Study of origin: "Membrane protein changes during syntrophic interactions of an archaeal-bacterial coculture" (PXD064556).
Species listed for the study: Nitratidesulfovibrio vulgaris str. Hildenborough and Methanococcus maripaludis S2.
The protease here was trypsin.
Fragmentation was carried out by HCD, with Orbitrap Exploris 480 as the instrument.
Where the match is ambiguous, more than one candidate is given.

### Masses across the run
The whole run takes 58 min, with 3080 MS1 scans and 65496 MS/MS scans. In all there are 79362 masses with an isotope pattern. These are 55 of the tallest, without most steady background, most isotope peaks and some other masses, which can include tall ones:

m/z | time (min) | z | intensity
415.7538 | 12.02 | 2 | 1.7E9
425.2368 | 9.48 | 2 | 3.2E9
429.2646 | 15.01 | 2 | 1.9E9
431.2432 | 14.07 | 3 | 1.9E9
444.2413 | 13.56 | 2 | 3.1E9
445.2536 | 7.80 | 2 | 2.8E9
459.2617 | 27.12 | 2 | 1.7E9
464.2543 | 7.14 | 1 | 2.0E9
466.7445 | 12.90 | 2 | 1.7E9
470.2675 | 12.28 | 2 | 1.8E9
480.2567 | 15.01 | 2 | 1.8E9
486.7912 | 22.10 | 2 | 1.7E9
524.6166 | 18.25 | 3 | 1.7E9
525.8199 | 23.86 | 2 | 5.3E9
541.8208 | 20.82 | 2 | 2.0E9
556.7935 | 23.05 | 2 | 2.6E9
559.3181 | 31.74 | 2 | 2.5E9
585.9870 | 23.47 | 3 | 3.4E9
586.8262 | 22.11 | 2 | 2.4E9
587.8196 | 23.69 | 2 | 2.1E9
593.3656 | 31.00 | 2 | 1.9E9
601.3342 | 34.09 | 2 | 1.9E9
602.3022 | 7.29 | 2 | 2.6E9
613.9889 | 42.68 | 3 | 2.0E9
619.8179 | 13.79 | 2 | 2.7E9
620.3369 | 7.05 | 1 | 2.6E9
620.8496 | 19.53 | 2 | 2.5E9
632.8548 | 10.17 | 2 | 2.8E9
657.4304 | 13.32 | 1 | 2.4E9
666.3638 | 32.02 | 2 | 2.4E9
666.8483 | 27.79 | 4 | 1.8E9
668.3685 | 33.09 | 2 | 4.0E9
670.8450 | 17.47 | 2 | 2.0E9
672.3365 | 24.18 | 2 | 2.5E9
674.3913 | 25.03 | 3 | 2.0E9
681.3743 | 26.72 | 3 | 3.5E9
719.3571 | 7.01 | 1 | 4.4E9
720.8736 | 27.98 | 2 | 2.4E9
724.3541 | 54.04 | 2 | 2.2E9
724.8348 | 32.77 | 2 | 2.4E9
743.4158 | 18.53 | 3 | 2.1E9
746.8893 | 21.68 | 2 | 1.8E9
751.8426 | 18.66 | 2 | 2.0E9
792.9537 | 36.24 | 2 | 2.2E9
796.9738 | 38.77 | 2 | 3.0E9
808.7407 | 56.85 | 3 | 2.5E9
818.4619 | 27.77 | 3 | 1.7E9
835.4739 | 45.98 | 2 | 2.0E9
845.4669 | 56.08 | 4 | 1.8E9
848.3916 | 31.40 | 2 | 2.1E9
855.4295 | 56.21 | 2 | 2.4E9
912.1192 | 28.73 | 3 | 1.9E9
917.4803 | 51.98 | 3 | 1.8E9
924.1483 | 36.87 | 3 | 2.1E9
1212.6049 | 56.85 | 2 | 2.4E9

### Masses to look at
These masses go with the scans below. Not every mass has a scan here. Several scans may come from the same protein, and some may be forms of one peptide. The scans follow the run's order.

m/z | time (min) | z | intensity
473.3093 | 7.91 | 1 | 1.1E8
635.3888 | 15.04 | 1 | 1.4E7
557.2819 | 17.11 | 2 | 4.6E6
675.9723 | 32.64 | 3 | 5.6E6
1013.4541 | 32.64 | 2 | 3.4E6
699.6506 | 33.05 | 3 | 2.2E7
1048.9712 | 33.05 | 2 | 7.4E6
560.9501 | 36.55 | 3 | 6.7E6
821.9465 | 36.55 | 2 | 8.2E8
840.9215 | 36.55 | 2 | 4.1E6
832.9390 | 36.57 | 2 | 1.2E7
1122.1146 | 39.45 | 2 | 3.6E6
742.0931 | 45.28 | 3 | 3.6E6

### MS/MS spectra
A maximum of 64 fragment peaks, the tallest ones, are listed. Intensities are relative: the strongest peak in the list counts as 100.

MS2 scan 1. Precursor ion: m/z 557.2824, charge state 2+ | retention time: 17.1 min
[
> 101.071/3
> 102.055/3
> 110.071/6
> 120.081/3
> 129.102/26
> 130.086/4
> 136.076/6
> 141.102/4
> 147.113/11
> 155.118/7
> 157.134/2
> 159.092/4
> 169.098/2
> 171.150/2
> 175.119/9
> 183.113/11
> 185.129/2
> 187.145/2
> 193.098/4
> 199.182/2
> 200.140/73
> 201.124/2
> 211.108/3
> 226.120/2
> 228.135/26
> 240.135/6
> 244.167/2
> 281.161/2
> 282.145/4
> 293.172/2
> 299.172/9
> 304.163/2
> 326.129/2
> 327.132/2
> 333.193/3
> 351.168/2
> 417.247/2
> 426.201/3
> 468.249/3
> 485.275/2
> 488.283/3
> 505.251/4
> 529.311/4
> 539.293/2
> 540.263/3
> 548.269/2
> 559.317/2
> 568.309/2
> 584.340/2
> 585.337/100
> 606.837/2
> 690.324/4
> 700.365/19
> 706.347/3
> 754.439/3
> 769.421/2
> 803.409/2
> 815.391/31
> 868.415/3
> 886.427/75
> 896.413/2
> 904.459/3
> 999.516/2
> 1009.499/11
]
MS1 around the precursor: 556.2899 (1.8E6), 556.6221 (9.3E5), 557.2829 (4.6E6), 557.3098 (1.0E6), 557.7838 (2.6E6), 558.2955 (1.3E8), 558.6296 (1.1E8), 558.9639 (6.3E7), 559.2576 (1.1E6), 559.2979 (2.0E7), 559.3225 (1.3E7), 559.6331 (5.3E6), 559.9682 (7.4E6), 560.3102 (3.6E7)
Rank 1: NLADDPAIER - 0.99
From: A-type ATP synthase subunit B (atpB, Q6LYE6)
Explained peaks:
y1	175.119
y2	304.163
y3	417.247
y4	488.283
y5	585.337
y5++	293.172
y6	700.365
y7	815.391
y8	886.427
y9	999.516
b2	228.135
b3	299.172
y5-NH3	568.309
y8-H2O	868.415
b2-NH3	211.108
b3-H2O	281.161
b3-NH3	282.145
a2	200.140
internal-PA-CO	141.102
internal-LA-CO	157.134
internal-PA	169.098
internal-LA	185.129
imm(E)	102.055

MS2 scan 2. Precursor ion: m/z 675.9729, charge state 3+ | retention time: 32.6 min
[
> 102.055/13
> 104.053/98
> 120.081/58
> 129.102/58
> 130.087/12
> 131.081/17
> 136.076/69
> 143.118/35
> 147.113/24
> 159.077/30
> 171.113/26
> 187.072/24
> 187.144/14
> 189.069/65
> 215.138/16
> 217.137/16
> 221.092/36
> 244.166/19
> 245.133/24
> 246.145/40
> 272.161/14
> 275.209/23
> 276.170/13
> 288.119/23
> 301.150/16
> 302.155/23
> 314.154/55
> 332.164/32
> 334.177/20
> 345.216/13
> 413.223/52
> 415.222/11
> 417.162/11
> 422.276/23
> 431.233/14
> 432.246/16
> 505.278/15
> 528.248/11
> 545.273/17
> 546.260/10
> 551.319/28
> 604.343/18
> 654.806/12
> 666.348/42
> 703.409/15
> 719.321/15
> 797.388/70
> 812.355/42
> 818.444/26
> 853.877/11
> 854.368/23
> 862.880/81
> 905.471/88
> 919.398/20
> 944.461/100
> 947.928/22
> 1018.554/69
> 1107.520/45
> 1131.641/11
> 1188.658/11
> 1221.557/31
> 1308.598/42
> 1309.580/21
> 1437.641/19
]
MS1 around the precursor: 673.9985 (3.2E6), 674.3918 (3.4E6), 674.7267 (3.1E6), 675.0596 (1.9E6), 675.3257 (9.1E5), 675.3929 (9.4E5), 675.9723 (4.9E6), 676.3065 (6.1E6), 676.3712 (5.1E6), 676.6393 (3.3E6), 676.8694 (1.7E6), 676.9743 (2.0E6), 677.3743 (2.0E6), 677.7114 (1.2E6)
Rank 1: MGITGEESNYFMDEFKK - 0.99
From: A-type ATP synthase subunit B (atpB, Q6LYE6)
Explained peaks:
y1	147.113
y2	275.209
y3	422.276
y4	551.319
y5	666.348
y6	797.388
y7	944.461
y8	1107.520
y9	1221.557
y10	1308.598
y10++	654.806
y11	1437.641
y11++	719.321
y13++	812.355
y14++	862.880
y16++	947.928
b2	189.069
b3	302.155
y1-H2O	129.102
y1-NH3	130.087
y14-H2O++	853.877
y14-NH3++	854.368
internal-TG-CO	131.081
internal-GI-CO	143.118
internal-TG	159.077
internal-GI	171.113
internal-GE	187.072
internal-IT-CO	187.144
internal-IT	215.138
internal-GIT	272.161
internal-FK	276.170
internal-TGE	288.119
internal-TGEE	417.162
imm(E)	102.055
imm(M)	104.053
imm(F)	120.081
imm(Y)	136.076

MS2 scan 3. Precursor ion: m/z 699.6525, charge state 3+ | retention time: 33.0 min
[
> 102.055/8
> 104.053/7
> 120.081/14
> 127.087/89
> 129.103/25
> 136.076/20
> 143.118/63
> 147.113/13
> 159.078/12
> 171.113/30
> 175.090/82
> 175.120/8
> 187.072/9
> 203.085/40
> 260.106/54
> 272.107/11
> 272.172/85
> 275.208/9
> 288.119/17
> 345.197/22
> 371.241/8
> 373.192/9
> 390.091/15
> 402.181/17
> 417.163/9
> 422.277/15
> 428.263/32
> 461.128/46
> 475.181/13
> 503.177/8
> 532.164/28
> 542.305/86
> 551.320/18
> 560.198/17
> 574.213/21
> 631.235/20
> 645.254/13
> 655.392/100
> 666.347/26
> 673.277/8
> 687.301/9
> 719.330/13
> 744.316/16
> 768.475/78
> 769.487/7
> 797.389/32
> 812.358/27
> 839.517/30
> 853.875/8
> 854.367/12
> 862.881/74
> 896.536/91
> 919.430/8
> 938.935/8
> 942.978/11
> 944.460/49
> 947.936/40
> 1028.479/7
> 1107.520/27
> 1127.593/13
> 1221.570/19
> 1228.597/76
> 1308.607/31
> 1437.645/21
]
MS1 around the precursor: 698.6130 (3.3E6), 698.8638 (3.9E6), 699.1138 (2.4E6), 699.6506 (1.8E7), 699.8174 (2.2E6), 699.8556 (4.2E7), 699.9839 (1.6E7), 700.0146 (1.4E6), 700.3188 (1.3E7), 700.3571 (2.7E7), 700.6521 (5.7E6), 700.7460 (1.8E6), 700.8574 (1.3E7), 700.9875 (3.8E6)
Relative to scan 2, this peptide measures about 71.04 Da heavier. The peaks in common include scan 2's y8, y9, y10, y11, y11++, y13++, y14++ and y16++. Moved by the same mass: scan 2's b2 to 260.106 (b3 here), b3 to 373.192 (b4 here).
Rank 1: AMGITGEESNYFMDEFKK - 0.99
From: A-type ATP synthase subunit B (atpB, Q6LYE6)
Explained peaks:
y1	147.113
y2	275.208
y3	422.277
y4	551.320
y5	666.347
y6	797.389
y7	944.460
y8	1107.520
y9	1221.570
y10	1308.607
y11	1437.645
y11++	719.330
y13++	812.358
y14++	862.881
y15++	919.430
y16++	947.936
b2	203.085
b3	260.106
b4	373.192
y1-H2O	129.103
y14-H2O++	853.875
y14-NH3++	854.367
y16-H2O++	938.935
a2	175.090
a4	345.197
internal-TGE	288.119
internal-TGEE	417.163
imm(E)	102.055
imm(M)	104.053
imm(F)	120.081
imm(Y)	136.076

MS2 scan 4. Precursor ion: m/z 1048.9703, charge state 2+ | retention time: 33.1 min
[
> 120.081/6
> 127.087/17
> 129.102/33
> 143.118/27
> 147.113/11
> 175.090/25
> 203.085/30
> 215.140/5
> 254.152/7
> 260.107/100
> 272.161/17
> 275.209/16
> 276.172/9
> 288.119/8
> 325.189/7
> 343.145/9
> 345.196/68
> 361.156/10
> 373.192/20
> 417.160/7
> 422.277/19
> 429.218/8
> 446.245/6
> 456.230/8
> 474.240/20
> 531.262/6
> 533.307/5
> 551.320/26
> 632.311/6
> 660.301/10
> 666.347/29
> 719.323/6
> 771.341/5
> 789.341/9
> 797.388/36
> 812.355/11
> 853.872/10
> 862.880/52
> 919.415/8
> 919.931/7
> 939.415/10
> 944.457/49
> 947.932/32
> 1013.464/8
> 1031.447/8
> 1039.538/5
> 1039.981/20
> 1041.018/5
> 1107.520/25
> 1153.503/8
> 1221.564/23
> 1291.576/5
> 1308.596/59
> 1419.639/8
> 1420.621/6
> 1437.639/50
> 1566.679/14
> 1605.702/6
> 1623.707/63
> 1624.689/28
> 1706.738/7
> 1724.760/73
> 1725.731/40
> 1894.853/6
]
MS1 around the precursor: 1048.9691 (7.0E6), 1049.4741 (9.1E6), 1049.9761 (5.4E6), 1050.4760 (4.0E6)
The same neutral mass as scan 3, at another charge and at about the same time. Recurring here: that scan's y9, y10, y11, y11++, y13++, y14++, y15++ and y16++.
Rank 1: AMGITGEESNYFMDEFKK - 0.99
From: A-type ATP synthase subunit B (atpB, Q6LYE6)
Explained peaks:
y1	147.113
y2	275.209
y3	422.277
y4	551.320
y5	666.347
y6	797.388
y7	944.457
y8	1107.520
y9	1221.564
y10	1308.596
y11	1437.639
y11++	719.323
y12	1566.679
y13	1623.707
y13++	812.355
y14	1724.760
y14++	862.880
y15++	919.415
y16	1894.853
y16++	947.932
b2	203.085
b3	260.107
b4	373.192
b5	474.240
b6	531.262
b7	660.301
b8	789.341
y1-H2O	129.102
y4-H2O	533.307
y10-NH3	1291.576
y11-H2O	1419.639
y11-NH3	1420.621
y13-H2O	1605.702
y14-H2O	1706.738
y14-H2O++	853.872
y16-NH3++	939.415
b5-H2O	456.230
b8-H2O	771.341
a2	175.090
a4	345.196
a5	446.245
a7	632.311
internal-IT	215.140
internal-GIT-H2O	254.152
internal-GIT	272.161
internal-FK	276.172
internal-TGE	288.119
internal-TGEE	417.160
imm(F)	120.081

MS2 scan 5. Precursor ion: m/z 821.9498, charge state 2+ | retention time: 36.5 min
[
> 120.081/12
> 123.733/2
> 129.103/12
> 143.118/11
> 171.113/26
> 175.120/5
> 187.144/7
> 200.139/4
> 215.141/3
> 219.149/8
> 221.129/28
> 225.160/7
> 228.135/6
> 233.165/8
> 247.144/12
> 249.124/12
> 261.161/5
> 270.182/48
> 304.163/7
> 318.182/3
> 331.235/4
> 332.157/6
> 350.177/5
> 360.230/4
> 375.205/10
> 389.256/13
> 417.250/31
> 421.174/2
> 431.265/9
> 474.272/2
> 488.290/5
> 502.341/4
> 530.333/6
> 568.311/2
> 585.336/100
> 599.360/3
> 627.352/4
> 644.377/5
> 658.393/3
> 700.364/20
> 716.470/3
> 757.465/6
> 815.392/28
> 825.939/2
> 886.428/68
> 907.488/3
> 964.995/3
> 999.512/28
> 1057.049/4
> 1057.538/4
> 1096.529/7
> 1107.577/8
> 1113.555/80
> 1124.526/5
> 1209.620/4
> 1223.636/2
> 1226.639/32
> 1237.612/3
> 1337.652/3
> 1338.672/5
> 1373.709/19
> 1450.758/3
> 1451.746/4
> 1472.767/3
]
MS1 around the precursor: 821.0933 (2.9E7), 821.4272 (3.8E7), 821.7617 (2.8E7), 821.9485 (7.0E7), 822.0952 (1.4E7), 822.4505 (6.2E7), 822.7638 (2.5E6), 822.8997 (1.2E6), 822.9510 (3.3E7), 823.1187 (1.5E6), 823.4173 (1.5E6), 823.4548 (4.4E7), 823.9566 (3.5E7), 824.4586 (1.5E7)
Compared with scan 1, this peptide measures about 529.33 Da heavier. Recurring here: scan 1's y1, y2, y5, y6, y7, y8 and y9. Shifted by that mass: that scan's b2 to 757.465 (b7 here).
Rank 1: AVVFINLADDPAIER - 0.99
From: A-type ATP synthase subunit B (atpB, Q6LYE6)
Explained peaks:
y1	175.120
y2	304.163
y5	585.336
y6	700.364
y7	815.392
y8	886.428
y9	999.512
y10	1113.555
y12	1373.709
y13	1472.767
b2	171.113
b3	270.182
b4	417.250
b5	530.333
b6	644.377
b7	757.465
b12	1226.639
y5-NH3	568.311
y10-NH3	1096.529
b6-NH3	627.352
b12-NH3	1209.620
b14-H2O	1450.758
b14-NH3	1451.746
a2	143.118
a4	389.256
a5	502.341
internal-IN-CO	200.139
internal-VF-CO	219.149
internal-IN	228.135
internal-FI-CO	233.165
internal-VF	247.144
internal-FI	261.161
internal-VFI	360.230
internal-FIN	375.205
internal-VFIN	474.272
internal-FINL	488.290
imm(F)	120.081

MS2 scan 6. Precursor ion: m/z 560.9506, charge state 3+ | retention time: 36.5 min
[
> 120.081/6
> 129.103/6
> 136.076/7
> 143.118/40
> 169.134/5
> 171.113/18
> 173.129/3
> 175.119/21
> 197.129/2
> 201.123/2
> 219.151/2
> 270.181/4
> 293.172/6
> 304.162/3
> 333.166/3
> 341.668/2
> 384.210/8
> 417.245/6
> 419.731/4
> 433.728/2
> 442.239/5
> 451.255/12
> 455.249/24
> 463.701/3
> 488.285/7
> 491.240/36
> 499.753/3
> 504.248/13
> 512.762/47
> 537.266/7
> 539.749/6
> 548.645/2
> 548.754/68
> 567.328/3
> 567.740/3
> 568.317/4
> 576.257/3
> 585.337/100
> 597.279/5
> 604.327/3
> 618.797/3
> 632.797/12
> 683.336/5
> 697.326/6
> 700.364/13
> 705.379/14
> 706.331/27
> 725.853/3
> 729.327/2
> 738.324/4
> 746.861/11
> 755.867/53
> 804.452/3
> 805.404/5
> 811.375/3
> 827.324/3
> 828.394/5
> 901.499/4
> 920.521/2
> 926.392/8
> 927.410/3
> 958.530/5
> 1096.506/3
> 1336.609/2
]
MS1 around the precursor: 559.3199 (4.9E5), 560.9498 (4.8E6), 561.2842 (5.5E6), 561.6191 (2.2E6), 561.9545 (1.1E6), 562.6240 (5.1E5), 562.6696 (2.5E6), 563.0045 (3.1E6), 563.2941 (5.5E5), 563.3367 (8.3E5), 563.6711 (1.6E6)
Relative to scan 5, this peptide measures about 37.94 Da heavier. Shared peaks include that scan's b2, b3, y1, y2 and y5.
Rank 1: AVVFINLADDPAIER plus a calcium ion in place of two protons (+37.947 Da), site not determined - 0.85; none of these - 0.15
From: A-type ATP synthase subunit B (atpB, Q6LYE6)
Explained peaks:
y1	175.119
y2	304.162
y4	488.285
y5	585.337
y5++	293.172
y10++	576.257
y11++	632.797
y12++	706.331
y13++	755.867
y13+++	504.248
y14++	805.404
y14+++	537.266
b2	171.113
b3	270.181
b10	1096.506
y5-H2O	567.328
y5-NH3	568.317
y10-NH3++	567.740
y12-H2O++	697.326
y13-H2O++	746.861
a2	143.118
imm(F)	120.081

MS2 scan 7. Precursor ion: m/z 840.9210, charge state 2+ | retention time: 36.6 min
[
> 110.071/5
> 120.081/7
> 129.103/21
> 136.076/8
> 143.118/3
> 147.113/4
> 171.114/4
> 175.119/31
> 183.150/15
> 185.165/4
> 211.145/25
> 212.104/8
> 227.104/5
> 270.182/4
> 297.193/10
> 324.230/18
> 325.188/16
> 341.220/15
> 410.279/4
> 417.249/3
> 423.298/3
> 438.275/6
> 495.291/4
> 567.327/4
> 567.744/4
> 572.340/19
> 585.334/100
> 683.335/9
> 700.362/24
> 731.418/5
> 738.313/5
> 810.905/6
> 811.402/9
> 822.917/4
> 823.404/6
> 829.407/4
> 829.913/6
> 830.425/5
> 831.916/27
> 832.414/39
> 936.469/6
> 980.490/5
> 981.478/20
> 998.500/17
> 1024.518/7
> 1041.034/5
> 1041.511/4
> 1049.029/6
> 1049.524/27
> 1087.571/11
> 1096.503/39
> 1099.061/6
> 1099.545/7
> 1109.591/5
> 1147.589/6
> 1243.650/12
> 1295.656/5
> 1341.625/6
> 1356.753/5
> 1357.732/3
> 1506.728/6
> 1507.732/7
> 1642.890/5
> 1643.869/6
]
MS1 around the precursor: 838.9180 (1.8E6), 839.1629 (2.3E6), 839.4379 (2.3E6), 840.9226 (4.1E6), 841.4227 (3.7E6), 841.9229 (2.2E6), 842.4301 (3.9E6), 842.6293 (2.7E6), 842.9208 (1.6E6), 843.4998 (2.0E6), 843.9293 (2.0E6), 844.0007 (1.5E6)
Rank 1: no confident match

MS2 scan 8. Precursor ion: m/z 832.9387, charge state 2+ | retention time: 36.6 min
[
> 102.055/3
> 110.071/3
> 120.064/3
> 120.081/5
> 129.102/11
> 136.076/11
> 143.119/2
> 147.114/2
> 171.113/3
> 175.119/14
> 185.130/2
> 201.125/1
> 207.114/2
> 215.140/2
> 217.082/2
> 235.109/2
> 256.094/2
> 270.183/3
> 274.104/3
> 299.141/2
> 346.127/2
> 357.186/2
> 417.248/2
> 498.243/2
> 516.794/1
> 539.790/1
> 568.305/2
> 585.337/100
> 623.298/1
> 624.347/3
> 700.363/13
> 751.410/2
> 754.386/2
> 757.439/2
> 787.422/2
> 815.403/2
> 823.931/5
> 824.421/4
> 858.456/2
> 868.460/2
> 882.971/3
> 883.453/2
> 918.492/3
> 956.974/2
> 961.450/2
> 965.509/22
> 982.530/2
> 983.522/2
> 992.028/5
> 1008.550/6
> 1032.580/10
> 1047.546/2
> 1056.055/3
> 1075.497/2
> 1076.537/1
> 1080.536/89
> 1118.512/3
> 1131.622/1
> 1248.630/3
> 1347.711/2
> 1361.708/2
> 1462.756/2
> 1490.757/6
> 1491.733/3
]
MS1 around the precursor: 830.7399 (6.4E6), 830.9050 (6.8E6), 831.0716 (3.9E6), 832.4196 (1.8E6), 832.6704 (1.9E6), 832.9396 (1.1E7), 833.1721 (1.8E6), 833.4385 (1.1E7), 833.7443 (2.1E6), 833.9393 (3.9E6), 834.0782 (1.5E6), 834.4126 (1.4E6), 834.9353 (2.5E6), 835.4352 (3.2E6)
Against scan 5, this peptide measures about 21.98 Da heavier. The peaks in common include scan 5's b2, b3, b4, y1, y5 and y6. Moved by the same mass: that scan's b12 to 1248.630.
Rank 1: AVVFINLADDPAIER, carrying a sodium ion in place of a proton (+21.982 Da) at an undetermined site - 0.90
From: A-type ATP synthase subunit B (atpB, Q6LYE6)
Explained peaks:
y1	175.119
y5	585.337
y6	700.363
b2	171.113
b3	270.183
b4	417.248
b9	965.509
b10	1080.536
b12	1248.630
b13	1361.708
b14	1490.757
y5-NH3	568.305
y10-NH3	1118.512
a2	143.119
a14	1462.756
prec-H2O++	823.931
prec-NH3++	824.421
internal-LA	185.130
imm(E)	102.055
imm(F)	120.081

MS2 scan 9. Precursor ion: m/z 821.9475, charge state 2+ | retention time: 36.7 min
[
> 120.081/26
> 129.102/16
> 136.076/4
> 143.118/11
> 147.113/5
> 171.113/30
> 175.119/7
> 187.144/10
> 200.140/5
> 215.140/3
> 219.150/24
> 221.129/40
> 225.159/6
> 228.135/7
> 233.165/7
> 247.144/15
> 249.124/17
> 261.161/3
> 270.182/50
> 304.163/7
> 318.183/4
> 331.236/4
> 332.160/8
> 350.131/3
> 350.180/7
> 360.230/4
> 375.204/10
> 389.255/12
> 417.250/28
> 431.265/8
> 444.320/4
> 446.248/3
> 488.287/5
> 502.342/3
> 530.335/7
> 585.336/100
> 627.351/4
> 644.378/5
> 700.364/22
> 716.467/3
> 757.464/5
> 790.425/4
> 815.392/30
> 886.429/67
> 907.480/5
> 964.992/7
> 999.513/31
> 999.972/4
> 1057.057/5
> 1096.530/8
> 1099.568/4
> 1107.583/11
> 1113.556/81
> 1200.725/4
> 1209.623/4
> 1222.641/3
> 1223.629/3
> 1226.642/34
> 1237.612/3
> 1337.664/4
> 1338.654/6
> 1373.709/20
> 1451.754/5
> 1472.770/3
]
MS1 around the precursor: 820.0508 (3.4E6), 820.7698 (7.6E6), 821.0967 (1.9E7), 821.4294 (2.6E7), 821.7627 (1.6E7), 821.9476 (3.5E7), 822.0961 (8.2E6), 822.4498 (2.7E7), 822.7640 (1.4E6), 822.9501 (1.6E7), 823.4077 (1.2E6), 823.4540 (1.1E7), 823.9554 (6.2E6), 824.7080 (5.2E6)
Same precursor as scan 5 and at about the same time. Shared peaks include that scan's y5, y6, y7, y8, y9, y10, y12 and y13.
Rank 1: AVVFINLADDPAIER - 0.99
From: A-type ATP synthase subunit B (atpB, Q6LYE6)
Explained peaks:
y1	175.119
y2	304.163
y4	488.287
y5	585.336
y6	700.364
y7	815.392
y8	886.429
y9	999.513
y10	1113.556
y12	1373.709
y13	1472.770
b2	171.113
b3	270.182
b4	417.250
b5	530.335
b6	644.378
b7	757.464
b12	1226.642
y10-NH3	1096.530
b6-NH3	627.351
b12-NH3	1209.623
b14-NH3	1451.754
a2	143.118
a4	389.255
a5	502.342
internal-IN-CO	200.140
internal-VF-CO	219.150
internal-IN	228.135
internal-FI-CO	233.165
internal-VF	247.144
internal-FI	261.161
internal-VFI	360.230
internal-FIN	375.204
imm(F)	120.081
Looks chimeric with: TFTIADYAKLDFDEDSGKIALK, charge 3, m/z 821.09; its peaks: y1 147.113, b2 249.124, y3 331.236, y4 444.320, y7 716.467, y11 1222.641, y12 1337.664

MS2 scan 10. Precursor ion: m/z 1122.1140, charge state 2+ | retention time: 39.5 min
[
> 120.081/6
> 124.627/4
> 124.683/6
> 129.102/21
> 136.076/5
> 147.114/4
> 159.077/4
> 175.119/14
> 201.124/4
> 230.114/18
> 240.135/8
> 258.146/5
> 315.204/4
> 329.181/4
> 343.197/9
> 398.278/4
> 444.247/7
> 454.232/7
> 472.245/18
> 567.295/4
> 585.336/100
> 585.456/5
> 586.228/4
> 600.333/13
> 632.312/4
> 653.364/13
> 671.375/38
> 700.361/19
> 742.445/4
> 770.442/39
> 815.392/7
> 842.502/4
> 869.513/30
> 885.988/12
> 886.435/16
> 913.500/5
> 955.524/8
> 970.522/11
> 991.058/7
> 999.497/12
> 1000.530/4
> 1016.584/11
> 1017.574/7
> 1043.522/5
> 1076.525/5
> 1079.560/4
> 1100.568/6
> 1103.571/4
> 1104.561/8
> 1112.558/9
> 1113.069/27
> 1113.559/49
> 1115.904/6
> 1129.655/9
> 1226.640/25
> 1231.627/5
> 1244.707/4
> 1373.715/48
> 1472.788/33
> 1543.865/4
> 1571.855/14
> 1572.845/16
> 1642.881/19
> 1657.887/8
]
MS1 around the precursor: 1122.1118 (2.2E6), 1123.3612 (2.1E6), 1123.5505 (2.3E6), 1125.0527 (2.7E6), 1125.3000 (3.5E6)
Rank 1: TGALEKAVVFINLADDPAIER isolated at M+1 - 0.99
From: A-type ATP synthase subunit B (atpB, Q6LYE6)
Explained peaks:
y1	175.119
y5	585.336
y6	700.361
y7	815.392
y8	886.435
y9	999.497
y10	1113.559
y11	1226.640
y12	1373.715
y13	1472.788
y14	1571.855
y15	1642.881
y16++	885.988
b2	159.077
b3	230.114
b4	343.197
b5	472.245
b6	600.333
b7	671.375
b8	770.442
b9	869.513
b10	1016.584
b11	1129.655
b16	1657.887
b18++	913.500
b5-H2O	454.232
b7-H2O	653.364
a4	315.204
a5	444.247
a8	742.445
internal-EK-H2O	240.135
internal-EK	258.146
internal-EKA	329.181
internal-KAVV	398.278
imm(F)	120.081

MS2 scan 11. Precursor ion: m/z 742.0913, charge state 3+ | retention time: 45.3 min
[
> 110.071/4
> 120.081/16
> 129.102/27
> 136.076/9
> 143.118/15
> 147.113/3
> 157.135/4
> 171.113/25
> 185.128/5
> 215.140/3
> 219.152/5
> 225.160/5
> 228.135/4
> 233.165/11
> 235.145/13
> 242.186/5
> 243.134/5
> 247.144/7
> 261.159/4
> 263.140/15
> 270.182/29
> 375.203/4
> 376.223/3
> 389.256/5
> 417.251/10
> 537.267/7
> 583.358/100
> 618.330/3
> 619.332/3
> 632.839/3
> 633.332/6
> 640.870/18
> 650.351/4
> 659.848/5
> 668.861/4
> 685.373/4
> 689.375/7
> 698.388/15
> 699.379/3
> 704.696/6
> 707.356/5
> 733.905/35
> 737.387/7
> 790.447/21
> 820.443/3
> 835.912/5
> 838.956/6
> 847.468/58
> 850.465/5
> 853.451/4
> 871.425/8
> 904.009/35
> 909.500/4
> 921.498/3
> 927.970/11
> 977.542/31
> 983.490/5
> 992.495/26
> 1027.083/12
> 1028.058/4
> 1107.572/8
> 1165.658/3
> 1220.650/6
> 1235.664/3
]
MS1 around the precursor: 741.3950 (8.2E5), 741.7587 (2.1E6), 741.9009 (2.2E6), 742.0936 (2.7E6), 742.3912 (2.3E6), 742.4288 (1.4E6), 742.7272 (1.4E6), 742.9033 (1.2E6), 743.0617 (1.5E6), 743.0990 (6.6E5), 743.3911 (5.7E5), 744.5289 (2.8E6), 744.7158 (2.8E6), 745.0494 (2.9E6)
Rank 1: AVVFINLADDPAIERILTPR isolated at M+1 - 0.90
From: A-type ATP synthase subunit B (atpB, Q6LYE6)
Explained peaks:
y10++	583.358
y11++	640.870
y12++	698.388
y13++	733.905
y14++	790.447
y15++	847.468
y16++	904.009
y17++	977.542
y18++	1027.083
b2	171.113
b3	270.182
b4	417.251
y4-NH3++	235.145
y12-H2O++	689.375
y15-NH3++	838.956
a2	143.118
a3	242.186
a4	389.256
internal-LA-CO	157.135
internal-LA	185.128
internal-LT	215.140
internal-IN	228.135
internal-FI-CO	233.165
internal-IE	243.134
internal-VF	247.144
internal-FI	261.159
internal-FIN	375.203
imm(F)	120.081

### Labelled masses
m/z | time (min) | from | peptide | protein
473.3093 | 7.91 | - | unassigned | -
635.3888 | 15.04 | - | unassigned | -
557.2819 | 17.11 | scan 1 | NLADDPAIER | atpB
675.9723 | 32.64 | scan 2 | MGITGEESNYFMDEFKK | atpB
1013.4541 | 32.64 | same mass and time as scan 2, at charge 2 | MGITGEESNYFMDEFKK | atpB
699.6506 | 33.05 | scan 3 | AMGITGEESNYFMDEFKK | atpB
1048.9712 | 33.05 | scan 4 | AMGITGEESNYFMDEFKK | atpB
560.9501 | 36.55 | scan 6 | AVVFINLADDPAIER with a calcium ion in place of two protons (+37.947 Da); the site is not settled | atpB
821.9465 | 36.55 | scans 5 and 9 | AVVFINLADDPAIER | atpB
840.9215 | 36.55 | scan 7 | unassigned | -
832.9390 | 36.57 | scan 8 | AVVFINLADDPAIER with a sodium ion in place of a proton (+21.982 Da) (unlocalised) | atpB
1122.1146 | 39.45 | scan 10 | TGALEKAVVFINLADDPAIER isolated at M+1 | atpB
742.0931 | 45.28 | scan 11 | AVVFINLADDPAIERILTPR isolated at M+1 | atpB

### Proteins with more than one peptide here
- Scans 1, 2, 3, 4, 5, 6, 8, 9, 10 and 11: 6 peptides of A-type ATP synthase subunit B (atpB, Q6LYE6). These scans cover residues 188-231 of its 462 residues.